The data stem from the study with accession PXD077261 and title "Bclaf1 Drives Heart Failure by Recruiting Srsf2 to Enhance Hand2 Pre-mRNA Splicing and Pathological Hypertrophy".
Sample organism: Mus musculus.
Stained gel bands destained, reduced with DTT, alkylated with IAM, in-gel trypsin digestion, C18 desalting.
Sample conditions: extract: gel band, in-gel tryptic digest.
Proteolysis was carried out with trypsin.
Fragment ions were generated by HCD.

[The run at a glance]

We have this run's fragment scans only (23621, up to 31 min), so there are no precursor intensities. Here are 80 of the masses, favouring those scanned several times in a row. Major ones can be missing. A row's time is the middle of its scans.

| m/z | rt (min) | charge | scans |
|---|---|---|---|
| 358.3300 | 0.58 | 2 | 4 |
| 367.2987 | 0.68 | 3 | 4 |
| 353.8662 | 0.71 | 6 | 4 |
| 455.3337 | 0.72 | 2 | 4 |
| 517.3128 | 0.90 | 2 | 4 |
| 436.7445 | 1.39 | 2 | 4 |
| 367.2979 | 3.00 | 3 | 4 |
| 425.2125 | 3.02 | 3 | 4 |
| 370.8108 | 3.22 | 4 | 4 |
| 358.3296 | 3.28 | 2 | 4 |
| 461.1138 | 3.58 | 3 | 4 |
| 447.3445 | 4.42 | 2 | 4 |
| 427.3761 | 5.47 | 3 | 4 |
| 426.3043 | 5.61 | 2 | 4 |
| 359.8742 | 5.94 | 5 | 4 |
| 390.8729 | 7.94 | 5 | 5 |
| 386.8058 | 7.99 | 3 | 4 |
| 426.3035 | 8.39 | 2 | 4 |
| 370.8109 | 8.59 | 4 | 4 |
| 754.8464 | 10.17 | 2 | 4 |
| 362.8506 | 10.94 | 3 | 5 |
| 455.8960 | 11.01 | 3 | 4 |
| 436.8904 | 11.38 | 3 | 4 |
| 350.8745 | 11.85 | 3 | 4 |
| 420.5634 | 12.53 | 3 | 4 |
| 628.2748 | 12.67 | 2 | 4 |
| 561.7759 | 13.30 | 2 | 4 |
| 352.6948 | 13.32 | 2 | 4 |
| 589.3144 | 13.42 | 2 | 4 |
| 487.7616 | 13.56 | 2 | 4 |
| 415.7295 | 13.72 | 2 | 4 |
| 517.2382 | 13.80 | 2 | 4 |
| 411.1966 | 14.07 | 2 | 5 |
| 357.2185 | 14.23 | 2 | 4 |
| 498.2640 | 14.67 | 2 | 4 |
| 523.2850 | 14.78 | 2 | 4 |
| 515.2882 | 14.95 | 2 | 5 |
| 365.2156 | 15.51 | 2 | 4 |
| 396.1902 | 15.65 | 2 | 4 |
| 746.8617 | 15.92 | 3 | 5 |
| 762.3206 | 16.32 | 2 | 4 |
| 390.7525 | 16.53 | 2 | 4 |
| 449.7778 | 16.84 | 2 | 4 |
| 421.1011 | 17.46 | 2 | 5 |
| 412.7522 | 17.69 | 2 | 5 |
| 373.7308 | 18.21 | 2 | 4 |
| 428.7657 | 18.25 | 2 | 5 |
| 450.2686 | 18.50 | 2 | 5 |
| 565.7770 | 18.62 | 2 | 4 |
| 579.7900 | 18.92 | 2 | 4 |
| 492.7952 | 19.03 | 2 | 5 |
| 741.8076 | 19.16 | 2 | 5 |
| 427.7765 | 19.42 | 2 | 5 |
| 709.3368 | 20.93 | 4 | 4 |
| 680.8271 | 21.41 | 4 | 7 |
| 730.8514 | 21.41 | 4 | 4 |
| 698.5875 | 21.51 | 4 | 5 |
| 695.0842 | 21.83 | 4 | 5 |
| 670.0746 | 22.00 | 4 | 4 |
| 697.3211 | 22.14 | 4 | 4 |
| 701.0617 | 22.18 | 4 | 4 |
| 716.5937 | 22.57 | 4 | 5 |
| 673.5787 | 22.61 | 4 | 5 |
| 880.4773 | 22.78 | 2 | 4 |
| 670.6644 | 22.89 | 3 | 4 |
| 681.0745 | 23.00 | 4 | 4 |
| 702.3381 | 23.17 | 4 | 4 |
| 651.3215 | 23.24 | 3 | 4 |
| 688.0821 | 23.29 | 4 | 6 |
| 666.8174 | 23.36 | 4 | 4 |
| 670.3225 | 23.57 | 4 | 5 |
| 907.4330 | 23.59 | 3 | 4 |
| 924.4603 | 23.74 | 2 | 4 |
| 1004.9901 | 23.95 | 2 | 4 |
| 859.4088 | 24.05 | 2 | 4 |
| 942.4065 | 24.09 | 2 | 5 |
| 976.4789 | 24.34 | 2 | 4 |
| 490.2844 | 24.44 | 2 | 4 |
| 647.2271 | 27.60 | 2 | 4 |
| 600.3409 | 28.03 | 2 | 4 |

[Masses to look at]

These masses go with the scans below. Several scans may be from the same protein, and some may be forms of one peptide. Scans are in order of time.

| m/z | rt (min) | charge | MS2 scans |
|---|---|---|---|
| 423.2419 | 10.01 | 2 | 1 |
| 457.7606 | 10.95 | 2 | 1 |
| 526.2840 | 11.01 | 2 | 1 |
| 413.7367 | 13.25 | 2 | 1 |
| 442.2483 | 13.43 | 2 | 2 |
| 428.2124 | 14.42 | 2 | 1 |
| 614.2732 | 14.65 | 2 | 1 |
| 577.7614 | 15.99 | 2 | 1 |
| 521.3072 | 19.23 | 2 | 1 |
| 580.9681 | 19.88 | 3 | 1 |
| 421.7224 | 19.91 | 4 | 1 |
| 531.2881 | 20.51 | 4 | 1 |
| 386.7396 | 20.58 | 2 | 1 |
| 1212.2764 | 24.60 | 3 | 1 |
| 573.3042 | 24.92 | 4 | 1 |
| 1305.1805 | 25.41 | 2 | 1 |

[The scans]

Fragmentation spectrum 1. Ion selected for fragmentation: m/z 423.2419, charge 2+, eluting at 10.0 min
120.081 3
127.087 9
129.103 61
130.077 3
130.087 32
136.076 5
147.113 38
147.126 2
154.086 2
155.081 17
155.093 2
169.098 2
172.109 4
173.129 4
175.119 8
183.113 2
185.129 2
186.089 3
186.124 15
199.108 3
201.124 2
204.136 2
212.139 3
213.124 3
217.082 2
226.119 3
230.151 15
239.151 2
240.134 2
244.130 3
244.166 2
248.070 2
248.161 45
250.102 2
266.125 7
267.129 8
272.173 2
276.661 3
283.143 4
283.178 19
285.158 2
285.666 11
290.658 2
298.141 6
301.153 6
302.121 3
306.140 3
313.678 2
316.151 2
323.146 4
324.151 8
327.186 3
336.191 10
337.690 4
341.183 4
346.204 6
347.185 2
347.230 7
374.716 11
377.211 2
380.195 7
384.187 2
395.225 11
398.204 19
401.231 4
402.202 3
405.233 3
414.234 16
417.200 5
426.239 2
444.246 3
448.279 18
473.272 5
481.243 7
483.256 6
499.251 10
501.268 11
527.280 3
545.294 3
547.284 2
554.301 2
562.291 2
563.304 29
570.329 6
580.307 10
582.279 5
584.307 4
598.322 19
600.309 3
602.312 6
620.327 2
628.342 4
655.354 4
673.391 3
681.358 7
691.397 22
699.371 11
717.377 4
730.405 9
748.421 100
Labelled peaks: y1 (147.11), y2 (248.16), y3 (347.23), y4 (448.28), y5 (563.30), y6 (691.40), y6(2+) (346.20), y7 (748.42), y7(2+) (374.72), b2 (155.08), b3 (283.18), b4 (398.20), b5 (499.25), b6 (598.32), b7 (699.37), y1-18 (129.10), y1-17 (130.09), y2-18 (230.15), y5-18 (545.29), y6-18 (673.39), y6-17(2+) (337.69), y7-18 (730.41), b4-18 (380.20), b5-18 (481.24), b6-18 (580.31), b6-18(2+) (290.66), b7-18 (681.36), b7-18(2+) (341.18), a2 (127.09), a6 (570.33), precursor-18(2+) (414.23), int(TV-28) (173.13), int(TV-18) (183.11), int(GK) (186.12), int(TV) (201.12), int(DT) (217.08), int(KD) (244.13), int(DTV-18) (298.14), int(GKD) (301.15), int(DTV) (316.15), int(GKDT) (402.20), int(DTVT) (417.20), int(KDTV) (444.25)
Ranked matches:
1. PGKDTVTK - confident
From: Trifunctional enzyme subunit beta, mitochondrial (Hadhb, Q99JY0)

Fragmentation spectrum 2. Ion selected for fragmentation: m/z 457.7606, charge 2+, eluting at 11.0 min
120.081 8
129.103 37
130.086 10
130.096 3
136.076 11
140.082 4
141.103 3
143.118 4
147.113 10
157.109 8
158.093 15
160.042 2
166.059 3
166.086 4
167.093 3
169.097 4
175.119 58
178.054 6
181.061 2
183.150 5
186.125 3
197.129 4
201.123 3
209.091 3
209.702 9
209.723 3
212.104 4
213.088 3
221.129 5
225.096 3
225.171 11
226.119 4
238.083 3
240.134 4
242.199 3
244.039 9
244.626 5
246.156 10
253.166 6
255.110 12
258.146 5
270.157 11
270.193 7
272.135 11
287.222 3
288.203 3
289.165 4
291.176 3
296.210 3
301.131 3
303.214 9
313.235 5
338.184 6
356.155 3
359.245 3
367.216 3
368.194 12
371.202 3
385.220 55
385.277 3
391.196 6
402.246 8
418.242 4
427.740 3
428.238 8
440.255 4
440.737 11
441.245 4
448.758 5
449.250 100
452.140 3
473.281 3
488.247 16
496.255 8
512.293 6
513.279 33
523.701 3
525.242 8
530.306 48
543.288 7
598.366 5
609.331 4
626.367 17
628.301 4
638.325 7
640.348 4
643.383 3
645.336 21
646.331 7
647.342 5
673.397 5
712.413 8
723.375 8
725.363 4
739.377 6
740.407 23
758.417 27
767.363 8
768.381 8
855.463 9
Labelled peaks: y1 (175.12), y2 (289.17), y3 (402.25), y4 (530.31), y5 (645.34), y6 (758.42), b2 (270.19), b3 (385.22), b4 (513.28), b5 (626.37), b6 (740.41), y1-18 (157.11), y1-17 (158.09), y2-17 (272.14), y4-18 (512.29), y5-17 (628.30), y6-17(2+) (371.20), b2-17 (253.17), b3-17 (368.19), b4-17 (496.26), b5-17 (609.33), b6-17 (723.38), a2 (242.20), a5 (598.37), a6 (712.41), precursor-18(2+) (448.76), precursor-17(2+) (449.25)
Ranked matches:
1. RIDQLNR - fairly confident

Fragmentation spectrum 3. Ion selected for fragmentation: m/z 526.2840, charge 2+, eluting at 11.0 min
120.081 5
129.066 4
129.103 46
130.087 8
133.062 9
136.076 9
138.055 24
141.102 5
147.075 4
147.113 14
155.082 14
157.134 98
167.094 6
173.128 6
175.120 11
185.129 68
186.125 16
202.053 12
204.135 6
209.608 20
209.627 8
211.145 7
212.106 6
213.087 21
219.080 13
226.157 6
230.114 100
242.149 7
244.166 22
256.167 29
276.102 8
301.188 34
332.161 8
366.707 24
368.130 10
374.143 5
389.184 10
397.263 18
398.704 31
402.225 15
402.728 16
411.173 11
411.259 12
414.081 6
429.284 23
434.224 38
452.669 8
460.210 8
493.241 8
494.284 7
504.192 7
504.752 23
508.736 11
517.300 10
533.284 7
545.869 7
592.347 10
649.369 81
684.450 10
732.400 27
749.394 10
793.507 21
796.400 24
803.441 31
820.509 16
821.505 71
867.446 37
Labelled peaks: y1 (147.11), y2 (244.17), y3 (429.28), y4 (592.35), y5 (649.37), y6 (796.40), y6(2+) (398.70), y7 (867.45), y7(2+) (434.22), b2 (185.13), b3 (256.17), y1-18 (129.10), y1-17 (130.09), y2-18 (226.16), y6-64(2+) (366.71), y7-64 (803.44), y7-64(2+) (402.23), a2 (157.13), precursor-64(2+) (494.28), int(AM(ox)G) (276.10), int(M(ox)GY) (368.13), int(LAM(ox)G) (389.18), immonium Y (136.08)
Ranked matches:
1. ALAM(ox)GYK(cam)PK - leaning
From: Trifunctional enzyme subunit beta, mitochondrial (Hadhb, Q99JY0), if the peptide is right

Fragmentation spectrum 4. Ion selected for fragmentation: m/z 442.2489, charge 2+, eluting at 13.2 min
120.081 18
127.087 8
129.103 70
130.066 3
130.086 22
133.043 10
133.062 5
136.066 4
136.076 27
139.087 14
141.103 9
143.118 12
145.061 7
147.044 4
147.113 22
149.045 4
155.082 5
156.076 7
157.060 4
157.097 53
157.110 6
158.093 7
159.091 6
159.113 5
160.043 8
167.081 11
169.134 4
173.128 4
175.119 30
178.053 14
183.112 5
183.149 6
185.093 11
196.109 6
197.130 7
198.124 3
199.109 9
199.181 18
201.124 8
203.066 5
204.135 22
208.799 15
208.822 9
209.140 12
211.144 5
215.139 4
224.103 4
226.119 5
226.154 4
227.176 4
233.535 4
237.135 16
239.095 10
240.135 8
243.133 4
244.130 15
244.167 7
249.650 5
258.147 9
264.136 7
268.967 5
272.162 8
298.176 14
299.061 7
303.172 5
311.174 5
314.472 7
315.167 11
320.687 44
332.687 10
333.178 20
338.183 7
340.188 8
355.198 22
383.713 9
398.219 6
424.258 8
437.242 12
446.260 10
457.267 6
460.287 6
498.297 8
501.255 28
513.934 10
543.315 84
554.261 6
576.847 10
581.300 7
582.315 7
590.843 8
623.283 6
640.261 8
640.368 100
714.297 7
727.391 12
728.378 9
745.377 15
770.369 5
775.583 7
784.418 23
Labelled peaks: y1 (147.11), y2 (333.18), y3 (446.26), y4 (543.32), y4(2+) (272.16), y5 (640.37), y5(2+) (320.69), y6 (727.39), y7 (784.42), b2 (157.10), b3 (244.13), y1-17 (130.09), y2-18 (315.17), y6-18(2+) (355.20), y7-18(2+) (383.71), b2-18 (139.09), b3-18 (226.12), a2 (129.10), int(GS) (145.06), int(SP-18) (167.08), int(PL-28) (183.15), int(SP) (185.09), int(PL) (211.14)
Ranked matches:
1. VGSPPLE(cam)K - leaning
From: Trifunctional enzyme subunit beta, mitochondrial (Hadhb, Q99JY0), if the peptide is right

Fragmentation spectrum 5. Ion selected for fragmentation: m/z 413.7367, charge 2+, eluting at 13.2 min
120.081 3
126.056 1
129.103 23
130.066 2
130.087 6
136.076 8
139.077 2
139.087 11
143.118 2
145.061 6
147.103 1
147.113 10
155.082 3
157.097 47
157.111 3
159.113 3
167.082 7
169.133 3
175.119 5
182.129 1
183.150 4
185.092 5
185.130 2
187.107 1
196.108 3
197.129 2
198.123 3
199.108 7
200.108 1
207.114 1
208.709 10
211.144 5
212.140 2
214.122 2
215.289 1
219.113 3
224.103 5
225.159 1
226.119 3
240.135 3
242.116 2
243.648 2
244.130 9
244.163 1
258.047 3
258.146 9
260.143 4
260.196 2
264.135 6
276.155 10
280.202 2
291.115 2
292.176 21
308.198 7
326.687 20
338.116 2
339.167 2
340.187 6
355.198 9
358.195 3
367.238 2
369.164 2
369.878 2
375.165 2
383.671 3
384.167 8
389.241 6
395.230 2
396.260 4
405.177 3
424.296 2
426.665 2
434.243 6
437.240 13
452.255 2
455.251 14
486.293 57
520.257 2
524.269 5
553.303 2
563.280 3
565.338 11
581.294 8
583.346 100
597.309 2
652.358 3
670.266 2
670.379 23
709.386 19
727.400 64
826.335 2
Labelled peaks: y1 (147.11), y2 (276.16), y3 (389.24), y4 (486.29), y4(2+) (243.65), y5 (583.35), y5(2+) (292.18), y6 (670.38), y7 (727.40), b2 (157.10), b3 (244.13), y1-17 (130.09), y2-18 (258.15), y5-18 (565.34), y6-18(2+) (326.69), y7-18 (709.39), y7-18(2+) (355.20), b2-18 (139.09), b3-18 (226.12), a2 (129.10), int(GS) (145.06), int(SP-18) (167.08), int(PL-28) (183.15), int(SP) (185.09), int(PL) (211.14), int(GSP-18) (224.10), int(GSP) (242.12), int(PPL) (308.20), int(GSPP) (339.17), int(PLE) (340.19), int(SPPL) (395.23), int(PPLE) (437.24)
Ranked matches:
1. VGSPPLEK - confident
From: Trifunctional enzyme subunit beta, mitochondrial (Hadhb, Q99JY0)

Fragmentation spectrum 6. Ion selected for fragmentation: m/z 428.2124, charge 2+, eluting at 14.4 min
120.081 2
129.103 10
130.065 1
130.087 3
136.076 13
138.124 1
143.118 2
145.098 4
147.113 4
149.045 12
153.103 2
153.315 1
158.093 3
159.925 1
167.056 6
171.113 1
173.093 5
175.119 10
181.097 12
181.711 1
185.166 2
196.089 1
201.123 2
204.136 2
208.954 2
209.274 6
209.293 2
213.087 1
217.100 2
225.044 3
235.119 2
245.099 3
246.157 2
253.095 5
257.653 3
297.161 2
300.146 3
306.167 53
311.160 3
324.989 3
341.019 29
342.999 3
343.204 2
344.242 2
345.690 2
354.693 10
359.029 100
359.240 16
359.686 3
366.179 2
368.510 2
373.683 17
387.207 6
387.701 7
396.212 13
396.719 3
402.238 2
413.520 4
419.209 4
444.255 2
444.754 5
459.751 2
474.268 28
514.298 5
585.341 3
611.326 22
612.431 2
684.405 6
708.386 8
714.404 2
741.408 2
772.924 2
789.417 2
Labelled peaks: y1 (175.12), y2 (246.16), y3 (359.24), y4 (474.27), y5 (611.33), y5(2+) (306.17), y6 (708.39), y6(2+) (354.69), b2 (245.10), y1-17 (158.09), y5-18(2+) (297.16), y6-18(2+) (345.69), b2-64 (181.10), a2 (217.10), precursor-64(2+) (396.21), precursor-18(2+) (419.21), int(HDL) (366.18)
Ranked matches:
1. M(ox)PHDLAR - confident
From: Trifunctional enzyme subunit beta, mitochondrial (Hadhb, Q99JY0)

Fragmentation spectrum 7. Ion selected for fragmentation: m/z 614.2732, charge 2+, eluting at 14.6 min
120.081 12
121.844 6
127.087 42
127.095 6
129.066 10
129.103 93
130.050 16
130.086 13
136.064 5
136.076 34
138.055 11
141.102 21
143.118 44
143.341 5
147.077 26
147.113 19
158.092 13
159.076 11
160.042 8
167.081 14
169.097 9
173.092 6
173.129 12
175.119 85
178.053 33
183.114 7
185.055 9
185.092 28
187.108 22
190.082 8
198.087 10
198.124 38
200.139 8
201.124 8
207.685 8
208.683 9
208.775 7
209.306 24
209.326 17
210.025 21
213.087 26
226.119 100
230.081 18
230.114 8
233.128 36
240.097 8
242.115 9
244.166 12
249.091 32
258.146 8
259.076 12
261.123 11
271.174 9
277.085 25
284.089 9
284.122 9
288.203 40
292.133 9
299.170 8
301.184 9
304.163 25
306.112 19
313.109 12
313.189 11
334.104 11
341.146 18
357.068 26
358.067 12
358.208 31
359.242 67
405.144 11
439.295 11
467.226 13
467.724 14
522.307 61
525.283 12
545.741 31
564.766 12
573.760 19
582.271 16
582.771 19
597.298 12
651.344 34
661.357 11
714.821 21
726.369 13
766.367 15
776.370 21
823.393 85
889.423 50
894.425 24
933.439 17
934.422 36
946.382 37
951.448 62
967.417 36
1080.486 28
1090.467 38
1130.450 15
Labelled peaks: y1 (175.12), y2 (288.20), y3 (359.24), y4 (522.31), y5 (651.34), y6 (823.39), y7 (951.45), y8 (1080.49), b2 (277.09), b3 (405.14), y1-17 (158.09), y2-17 (271.17), y7-18 (933.44), y7-17 (934.42), y7-18(2+) (467.23), b2-64 (213.09), b2-18 (259.08), b3-64 (341.15), a2 (249.09), precursor-64(2+) (582.27), immonium Y (136.08), y7-18(2+) iso1 (467.72), precursor-64(2+) iso1 (582.77)
Ranked matches:
1. M(ox)EQD(cam)EYALR - leaning
From: Trifunctional enzyme subunit beta, mitochondrial (Hadhb, Q99JY0), if the peptide is right

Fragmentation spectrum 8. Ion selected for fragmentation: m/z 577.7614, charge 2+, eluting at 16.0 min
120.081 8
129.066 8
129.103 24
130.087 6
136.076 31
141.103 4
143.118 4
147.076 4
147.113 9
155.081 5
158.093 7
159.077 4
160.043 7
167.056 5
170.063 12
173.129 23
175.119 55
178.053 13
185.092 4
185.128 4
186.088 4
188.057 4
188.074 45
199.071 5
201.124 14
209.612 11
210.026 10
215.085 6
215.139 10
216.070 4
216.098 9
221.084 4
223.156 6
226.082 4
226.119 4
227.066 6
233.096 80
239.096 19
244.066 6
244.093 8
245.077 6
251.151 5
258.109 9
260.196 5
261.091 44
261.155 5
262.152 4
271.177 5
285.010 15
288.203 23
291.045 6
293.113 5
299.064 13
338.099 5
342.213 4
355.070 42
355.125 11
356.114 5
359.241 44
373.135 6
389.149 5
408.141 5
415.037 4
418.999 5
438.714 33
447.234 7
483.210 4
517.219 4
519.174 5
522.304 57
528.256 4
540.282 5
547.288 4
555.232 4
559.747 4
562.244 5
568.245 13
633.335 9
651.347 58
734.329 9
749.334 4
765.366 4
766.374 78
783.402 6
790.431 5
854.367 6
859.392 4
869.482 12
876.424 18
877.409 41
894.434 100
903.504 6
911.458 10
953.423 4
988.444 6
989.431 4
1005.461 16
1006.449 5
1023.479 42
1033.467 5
Labelled peaks: y1 (175.12), y2 (288.20), y3 (359.24), y4 (522.30), y5 (651.35), y6 (766.37), y7 (894.43), y8 (1023.48), b2 (261.09), b3 (389.15), y1-17 (158.09), y2-17 (271.18), y3-17 (342.21), y5-18 (633.34), y7-18 (876.42), y7-17 (877.41), y7-18(2+) (438.71), y8-18 (1005.46), y8-17 (1006.45), a2 (233.10), int(AL) (185.13), int(QD-28) (216.10), int(DE-18) (227.07), int(QD) (244.09), int(DE) (245.08), int(EQ) (258.11), int(EY) (293.11), int(EQD-18) (355.13), int(EQD) (373.14), int(DEY) (408.14), immonium Y (136.08)
Ranked matches:
1. MEQDEYALR - confident
From: Trifunctional enzyme subunit beta, mitochondrial (Hadhb, Q99JY0)

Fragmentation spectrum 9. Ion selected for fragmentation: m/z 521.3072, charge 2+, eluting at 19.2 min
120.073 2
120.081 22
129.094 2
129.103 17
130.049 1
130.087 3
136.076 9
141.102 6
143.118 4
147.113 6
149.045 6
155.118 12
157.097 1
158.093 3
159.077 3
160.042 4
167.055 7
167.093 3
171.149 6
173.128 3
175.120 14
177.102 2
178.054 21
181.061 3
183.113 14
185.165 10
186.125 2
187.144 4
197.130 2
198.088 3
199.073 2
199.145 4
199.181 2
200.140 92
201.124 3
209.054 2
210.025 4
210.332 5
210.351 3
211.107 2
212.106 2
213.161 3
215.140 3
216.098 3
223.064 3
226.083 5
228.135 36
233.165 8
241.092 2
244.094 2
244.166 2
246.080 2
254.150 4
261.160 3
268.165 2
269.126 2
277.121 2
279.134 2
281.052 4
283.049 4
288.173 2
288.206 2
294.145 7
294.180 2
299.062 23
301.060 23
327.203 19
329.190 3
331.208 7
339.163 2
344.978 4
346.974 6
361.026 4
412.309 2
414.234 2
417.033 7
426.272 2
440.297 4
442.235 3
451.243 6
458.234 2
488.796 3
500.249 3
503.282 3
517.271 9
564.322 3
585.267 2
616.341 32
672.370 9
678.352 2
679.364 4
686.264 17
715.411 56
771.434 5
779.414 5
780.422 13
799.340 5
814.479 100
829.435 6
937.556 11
Labelled peaks: y1 (175.12), y3 (331.21), y4 (517.27), y5 (616.34), y6 (715.41), y7 (814.48), b2 (228.14), b3 (327.20), b4 (426.27), y1-17 (158.09), y4-17 (500.25), b2-17 (211.11), a2 (200.14), int(GV-28) (129.10), int(GV) (157.10), int(VV-28) (171.15), int(IV-28) (185.17), int(VV) (199.15), int(IV) (213.16), int(E(cam)G-28) (216.10), int(E(cam)G-18) (226.08), int(E(cam)G) (244.09)
Ranked matches:
1. NIVVVE(cam)GVR - leaning
From: Trifunctional enzyme subunit beta, mitochondrial (Hadhb, Q99JY0), if the peptide is right

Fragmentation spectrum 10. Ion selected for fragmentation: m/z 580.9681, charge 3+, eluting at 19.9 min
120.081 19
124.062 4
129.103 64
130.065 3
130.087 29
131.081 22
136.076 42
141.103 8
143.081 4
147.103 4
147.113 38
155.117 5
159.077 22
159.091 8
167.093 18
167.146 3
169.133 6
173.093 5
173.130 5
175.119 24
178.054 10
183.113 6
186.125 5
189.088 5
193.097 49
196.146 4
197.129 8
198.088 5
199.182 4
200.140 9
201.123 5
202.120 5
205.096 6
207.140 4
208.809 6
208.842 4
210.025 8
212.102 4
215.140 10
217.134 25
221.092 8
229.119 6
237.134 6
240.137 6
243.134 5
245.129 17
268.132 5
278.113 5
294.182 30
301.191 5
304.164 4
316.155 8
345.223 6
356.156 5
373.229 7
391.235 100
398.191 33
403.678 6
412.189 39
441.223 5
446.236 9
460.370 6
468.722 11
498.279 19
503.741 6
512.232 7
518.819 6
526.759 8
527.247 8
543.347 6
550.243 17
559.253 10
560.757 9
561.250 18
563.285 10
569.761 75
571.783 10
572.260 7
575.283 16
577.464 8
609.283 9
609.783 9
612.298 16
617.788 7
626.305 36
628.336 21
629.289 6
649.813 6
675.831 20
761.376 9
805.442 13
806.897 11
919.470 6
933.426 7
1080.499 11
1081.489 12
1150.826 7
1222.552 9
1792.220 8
Labelled peaks: y1 (147.11), y2 (294.18), y3 (391.24), y7 (805.44), y14(2+) (806.90), b2 (200.14), b6 (629.29), b7(2+) (412.19), b10(2+) (569.76), b11(2+) (626.31), b12(2+) (675.83), y1-18 (129.10), y1-17 (130.09), b2-17 (183.11), b7-17(2+) (403.68), b10-18(2+) (560.76), b10-17(2+) (561.25), b11-17(2+) (617.79), immonium F (120.08)
Ranked matches:
1. KAQDEGH(cam)LSDIVPFK - tentative
2. KAQDE(cam)GHLSDIVPFK - doubtful
3. KAQD(cam)EGHLSDIVPFK - doubtful
The peaks do not settle the modification site.
From: Trifunctional enzyme subunit beta, mitochondrial (Hadhb, Q99JY0), if the peptide is right

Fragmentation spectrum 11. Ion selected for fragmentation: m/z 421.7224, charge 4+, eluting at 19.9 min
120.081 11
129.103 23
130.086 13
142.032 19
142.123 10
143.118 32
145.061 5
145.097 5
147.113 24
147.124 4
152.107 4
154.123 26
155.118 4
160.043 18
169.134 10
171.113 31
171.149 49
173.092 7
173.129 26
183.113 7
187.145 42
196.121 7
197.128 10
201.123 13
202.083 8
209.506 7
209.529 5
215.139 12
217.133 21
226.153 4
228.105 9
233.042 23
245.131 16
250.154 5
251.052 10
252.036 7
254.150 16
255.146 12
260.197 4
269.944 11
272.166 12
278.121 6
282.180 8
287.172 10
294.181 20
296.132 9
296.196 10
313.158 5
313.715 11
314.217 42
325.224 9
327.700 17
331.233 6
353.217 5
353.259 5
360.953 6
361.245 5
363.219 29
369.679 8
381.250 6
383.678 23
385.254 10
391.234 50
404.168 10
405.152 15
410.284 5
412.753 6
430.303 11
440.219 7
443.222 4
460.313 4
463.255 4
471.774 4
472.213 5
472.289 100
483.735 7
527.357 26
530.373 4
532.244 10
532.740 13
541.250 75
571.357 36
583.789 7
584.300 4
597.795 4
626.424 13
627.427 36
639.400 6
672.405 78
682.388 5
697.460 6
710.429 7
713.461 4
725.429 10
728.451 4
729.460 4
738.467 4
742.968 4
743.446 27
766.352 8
Labelled peaks: y1 (147.11), y2 (294.18), y3 (391.23), y3(2+) (196.12), b4 (443.22), b7 (766.35), b7(2+) (383.68), b8(2+) (440.22), b9(2+) (483.74), b10(2+) (541.25), b11(2+) (597.80), y1-18 (129.10), y1-17 (130.09), y4-18 (472.29), b2-17 (183.11), b5-17(2+) (278.12), b10-18(2+) (532.24), b10-17(2+) (532.74), immonium F (120.08)
Ranked matches:
1. KAQDEGHLSDIVPFK - confident
From: Trifunctional enzyme subunit beta, mitochondrial (Hadhb, Q99JY0)

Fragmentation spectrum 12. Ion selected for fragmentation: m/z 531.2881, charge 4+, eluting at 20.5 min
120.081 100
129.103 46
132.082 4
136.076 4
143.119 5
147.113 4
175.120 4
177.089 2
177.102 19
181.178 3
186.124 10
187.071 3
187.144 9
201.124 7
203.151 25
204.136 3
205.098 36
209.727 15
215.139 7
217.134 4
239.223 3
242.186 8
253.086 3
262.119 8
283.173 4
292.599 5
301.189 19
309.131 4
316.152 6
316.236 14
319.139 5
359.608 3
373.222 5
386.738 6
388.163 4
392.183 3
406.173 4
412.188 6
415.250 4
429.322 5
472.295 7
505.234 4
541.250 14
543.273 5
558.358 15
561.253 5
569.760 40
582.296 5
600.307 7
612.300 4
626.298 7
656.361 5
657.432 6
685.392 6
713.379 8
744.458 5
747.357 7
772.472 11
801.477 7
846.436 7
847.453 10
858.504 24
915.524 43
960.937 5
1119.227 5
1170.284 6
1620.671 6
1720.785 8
Labelled peaks: y1 (147.11), y2 (204.14), y3 (301.19), y7 (772.47), y7(2+) (386.74), b7(2+) (412.19), b10(2+) (569.76), b11(2+) (626.30), y1-18 (129.10), y2-18 (186.12), b10-17(2+) (561.25), int(LSD) (316.15), int(PFK) (373.22), int(VPFK) (472.30), immonium F (120.08)
Ranked matches:
1. KAQDEGH(cam)LSDIVPFKVPGK - doubtful
2. KAQDE(cam)GHLSDIVPFKVPGK - doubtful
3. KAQD(cam)EGHLSDIVPFKVPGK - doubtful
The peaks do not settle the modification site.
From: Trifunctional enzyme subunit beta, mitochondrial (Hadhb, Q99JY0), if the peptide is right

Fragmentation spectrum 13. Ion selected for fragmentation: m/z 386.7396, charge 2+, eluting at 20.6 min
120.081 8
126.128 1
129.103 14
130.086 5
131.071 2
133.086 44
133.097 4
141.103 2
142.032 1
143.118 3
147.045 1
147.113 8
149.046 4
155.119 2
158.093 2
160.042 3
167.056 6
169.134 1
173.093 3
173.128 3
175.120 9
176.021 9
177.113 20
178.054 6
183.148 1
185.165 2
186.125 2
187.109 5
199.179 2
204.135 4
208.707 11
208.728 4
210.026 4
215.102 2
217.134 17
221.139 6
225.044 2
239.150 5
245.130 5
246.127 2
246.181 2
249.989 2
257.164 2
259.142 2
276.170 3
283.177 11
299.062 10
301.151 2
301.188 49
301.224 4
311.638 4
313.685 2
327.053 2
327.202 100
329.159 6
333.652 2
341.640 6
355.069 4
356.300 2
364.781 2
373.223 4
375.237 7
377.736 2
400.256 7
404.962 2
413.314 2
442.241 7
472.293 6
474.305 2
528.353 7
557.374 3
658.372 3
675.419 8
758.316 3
Labelled peaks: y1 (147.11), y2 (204.14), y3 (301.19), y4 (400.26), y5 (528.35), y6 (675.42), b2 (245.13), b3 (373.22), b4 (472.29), b6(2+) (313.69), y1-18 (129.10), y1-17 (130.09), y2-18 (186.13), y2-17 (187.11), y3-18 (283.18), b5-18(2+) (276.17), a2 (217.13), precursor-18(2+) (377.74), int(FKV) (375.24), immonium F (120.08)
Ranked matches:
1. PFKVPGK - confident
From: Trifunctional enzyme subunit beta, mitochondrial (Hadhb, Q99JY0)

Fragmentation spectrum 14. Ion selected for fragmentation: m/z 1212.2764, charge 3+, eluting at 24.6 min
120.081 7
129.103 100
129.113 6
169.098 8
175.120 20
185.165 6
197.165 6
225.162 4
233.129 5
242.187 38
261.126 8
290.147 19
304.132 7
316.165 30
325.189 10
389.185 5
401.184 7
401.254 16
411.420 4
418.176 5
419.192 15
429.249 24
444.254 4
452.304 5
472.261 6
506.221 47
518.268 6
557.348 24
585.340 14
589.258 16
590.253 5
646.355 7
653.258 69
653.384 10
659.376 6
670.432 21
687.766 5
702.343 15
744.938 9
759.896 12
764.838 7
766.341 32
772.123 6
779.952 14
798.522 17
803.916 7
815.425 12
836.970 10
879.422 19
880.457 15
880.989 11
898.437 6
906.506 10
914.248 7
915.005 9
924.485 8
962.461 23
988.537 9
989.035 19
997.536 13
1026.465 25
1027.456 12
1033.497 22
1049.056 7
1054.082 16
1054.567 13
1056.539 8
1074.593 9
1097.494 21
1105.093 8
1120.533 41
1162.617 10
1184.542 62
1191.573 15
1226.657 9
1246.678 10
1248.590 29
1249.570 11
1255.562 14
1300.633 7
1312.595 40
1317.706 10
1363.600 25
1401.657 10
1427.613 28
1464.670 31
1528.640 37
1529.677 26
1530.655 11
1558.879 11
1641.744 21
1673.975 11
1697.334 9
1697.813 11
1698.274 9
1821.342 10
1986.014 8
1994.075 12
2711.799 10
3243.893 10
Labelled peaks: y1 (175.12), y2 (290.15), y3 (419.19), y4 (506.22), y5 (653.26), y6 (766.34), y7 (879.42), y8 (1026.47), y9 (1097.49), y10 (1184.54), y11 (1255.56), y12 (1312.60), y13 (1427.61), y14 (1528.64), y14(2+) (764.84), y15 (1641.74), y32(2+) (1697.33), b2 (242.19), b5 (557.35), b6 (670.43), b7 (798.52), b15 (1558.88), b15(2+) (779.95), b16(2+) (836.97), b19 (1994.08), b19(2+) (997.54), b20(2+) (1054.08), y3-18 (401.18), y5-64 (589.26), y6-64 (702.34), y7-64 (815.43), y8-64 (962.46), y9-64 (1033.50), y10-64 (1120.53), y11-64 (1191.57), y12-64 (1248.59), y14-64 (1464.67), b2-17 (225.16), b18-18(2+) (915.01), b19-18(2+) (988.54), b19-17(2+) (989.04), int(PA) (169.10), int(PY-28) (233.13), int(PY) (261.13), int(PAF) (316.17), int(PAFI) (429.25), immonium F (120.08), immonium R (129.11)
Ranked matches:
1. LKPAFIKPYGTVTAANSSFLTDGASAM(ox)LIM(ox)SEDR - confident
From: Trifunctional enzyme subunit beta, mitochondrial (Hadhb, Q99JY0)

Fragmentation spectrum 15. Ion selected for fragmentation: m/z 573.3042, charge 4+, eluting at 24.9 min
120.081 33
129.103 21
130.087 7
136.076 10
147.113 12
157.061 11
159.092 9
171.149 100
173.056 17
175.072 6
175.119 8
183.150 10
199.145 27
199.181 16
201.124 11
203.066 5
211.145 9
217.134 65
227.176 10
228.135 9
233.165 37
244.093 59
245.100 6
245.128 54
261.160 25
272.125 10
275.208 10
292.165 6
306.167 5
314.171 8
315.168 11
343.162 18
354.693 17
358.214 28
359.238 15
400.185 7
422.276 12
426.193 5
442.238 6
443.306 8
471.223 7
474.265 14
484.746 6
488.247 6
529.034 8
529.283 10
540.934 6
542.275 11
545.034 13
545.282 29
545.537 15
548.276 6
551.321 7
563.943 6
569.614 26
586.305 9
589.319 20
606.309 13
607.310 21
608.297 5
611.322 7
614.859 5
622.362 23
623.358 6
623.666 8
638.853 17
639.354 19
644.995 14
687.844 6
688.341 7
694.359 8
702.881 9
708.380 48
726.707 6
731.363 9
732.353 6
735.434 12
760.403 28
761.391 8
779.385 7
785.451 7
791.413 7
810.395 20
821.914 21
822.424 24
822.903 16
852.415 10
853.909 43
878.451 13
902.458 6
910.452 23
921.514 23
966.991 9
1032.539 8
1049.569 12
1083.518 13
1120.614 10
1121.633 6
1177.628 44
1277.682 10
Compared with scan 6, the neutral mass is about 1434.78 Da heavier. Recurring here: that scan's y1, y3, y4, y5, y5(2+), y6 and y6(2+).
Labelled peaks: y1 (175.12), y3 (359.24), y4 (474.27), y5 (611.32), y5(2+) (306.17), y6 (708.38), y6(2+) (354.69), y8(2+) (484.75), y9 (1083.52), y9(2+) (542.28), y10(2+) (606.31), y11(2+) (687.84), y12(2+) (731.36), y14(2+) (810.40), y15(2+) (853.91), y15(3+) (569.61), y16(2+) (910.45), y16(3+) (607.31), y17(2+) (966.99), y17(3+) (645.00), y19(4+) (545.03), b2 (211.15), b3 (358.21), y7-64 (791.41), y15-64(2+) (821.91), y16-64(2+) (878.45), a2 (183.15), immonium F (120.08), immonium Y (136.08), y19(4+) iso1 (545.28), y19(4+) iso2 (545.54), y11(2+) iso1 (688.34)
Ranked matches:
1. IPFLLSGTSYKDLM(ox)PHDLAR - confident
From: Trifunctional enzyme subunit beta, mitochondrial (Hadhb, Q99JY0)

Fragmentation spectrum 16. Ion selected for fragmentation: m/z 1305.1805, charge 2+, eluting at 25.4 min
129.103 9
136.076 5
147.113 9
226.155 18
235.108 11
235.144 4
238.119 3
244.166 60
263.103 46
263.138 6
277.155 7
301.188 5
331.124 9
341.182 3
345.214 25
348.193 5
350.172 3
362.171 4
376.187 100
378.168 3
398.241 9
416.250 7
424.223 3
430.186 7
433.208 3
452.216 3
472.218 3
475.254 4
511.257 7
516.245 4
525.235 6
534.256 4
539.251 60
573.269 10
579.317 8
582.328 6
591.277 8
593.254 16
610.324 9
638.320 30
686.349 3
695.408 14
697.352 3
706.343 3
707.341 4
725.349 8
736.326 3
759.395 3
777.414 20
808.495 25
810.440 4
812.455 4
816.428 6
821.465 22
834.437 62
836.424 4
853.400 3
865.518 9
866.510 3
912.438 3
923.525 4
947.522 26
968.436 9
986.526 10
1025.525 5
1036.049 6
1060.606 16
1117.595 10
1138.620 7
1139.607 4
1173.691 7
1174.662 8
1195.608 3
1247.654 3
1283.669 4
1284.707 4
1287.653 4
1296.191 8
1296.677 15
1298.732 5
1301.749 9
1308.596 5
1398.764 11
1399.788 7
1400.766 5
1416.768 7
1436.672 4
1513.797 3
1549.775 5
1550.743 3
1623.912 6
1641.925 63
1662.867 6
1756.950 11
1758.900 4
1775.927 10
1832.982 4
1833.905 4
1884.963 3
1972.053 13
Labelled peaks: y1 (147.11), y2 (244.17), y3 (345.21), y4 (416.25), y5 (579.32), y7 (777.41), y8 (834.44), y9 (947.52), y10 (1060.61), y11 (1173.69), y12 (1301.75), y13 (1416.77), y15 (1641.93), y15(2+) (821.47), y16 (1756.95), y18 (1972.05), y18(2+) (986.53), y20(2+) (1117.60), b2 (263.10), b3 (376.19), b4 (539.25), b5 (638.32), b6 (725.35), b8 (968.44), b12 (1436.67), b15 (1775.93), y1-18 (129.10), y2-18 (226.16), y4-18 (398.24), y8-18 (816.43), y13-18 (1398.76), y15-18 (1623.91), y15-18(2+) (812.46), b6-18 (707.34), b15-17 (1758.90), a2 (235.11), a3 (348.19), a4 (511.26), a5 (610.32), precursor-17(2+) (1296.68), int(YV-28) (235.14), int(YV) (263.14), int(IY) (277.16), int(SQD) (331.12), int(DPK) (341.18), int(YVS) (350.17), int(PTY) (362.17), int(FIY) (424.22), int(PTYA) (433.21), int(PTYAT) (534.26), int(PKDQL) (582.33), int(PKDQLL) (695.41), immonium Y (136.08)
Ranked matches:
1. DFIYVSQDPKDQLLLGPTYATPK - confident
From: Trifunctional enzyme subunit beta, mitochondrial (Hadhb, Q99JY0)

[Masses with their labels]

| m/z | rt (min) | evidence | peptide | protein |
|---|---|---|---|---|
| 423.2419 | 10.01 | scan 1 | PGKDTVTK | Hadhb |
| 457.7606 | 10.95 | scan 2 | RIDQLNR | - |
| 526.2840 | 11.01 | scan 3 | ALAM(ox)GYK(cam)PK (uncertain) | Hadhb, if the peptide is right |
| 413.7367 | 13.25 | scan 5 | VGSPPLEK | Hadhb |
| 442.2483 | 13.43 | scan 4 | VGSPPLE(cam)K (uncertain) | Hadhb, if the peptide is right |
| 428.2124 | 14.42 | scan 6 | M(ox)PHDLAR | Hadhb |
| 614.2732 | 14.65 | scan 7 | M(ox)EQD(cam)EYALR (uncertain) | Hadhb, if the peptide is right |
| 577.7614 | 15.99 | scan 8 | MEQDEYALR | Hadhb |
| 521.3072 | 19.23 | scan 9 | NIVVVE(cam)GVR (uncertain) | Hadhb, if the peptide is right |
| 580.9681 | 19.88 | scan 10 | KAQDEGH(cam)LSDIVPFK (uncertain) | Hadhb, if the peptide is right |
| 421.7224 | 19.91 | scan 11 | KAQDEGHLSDIVPFK | Hadhb |
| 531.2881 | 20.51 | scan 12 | KAQDEGH(cam)LSDIVPFKVPGK (only a guess) | Hadhb, if the peptide is right |
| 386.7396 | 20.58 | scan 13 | PFKVPGK | Hadhb |
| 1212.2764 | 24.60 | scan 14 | LKPAFIKPYGTVTAANSSFLTDGASAM(ox)LIM(ox)SEDR | Hadhb |
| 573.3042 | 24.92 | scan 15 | IPFLLSGTSYKDLM(ox)PHDLAR | Hadhb |
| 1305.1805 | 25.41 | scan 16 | DFIYVSQDPKDQLLLGPTYATPK | Hadhb |

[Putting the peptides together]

- Scans 1, 5, 6, 8, 11, 13, 14, 15 and 16: 9 peptides of Trifunctional enzyme subunit beta, mitochondrial (Hadhb, Q99JY0). These scans cover residues 63-82, 240-248, 255-278, 293-326, 340-362 and 410-417 of its 475 residues. Scans 3, 4, 7, 9, 10 and 12 may belong here too.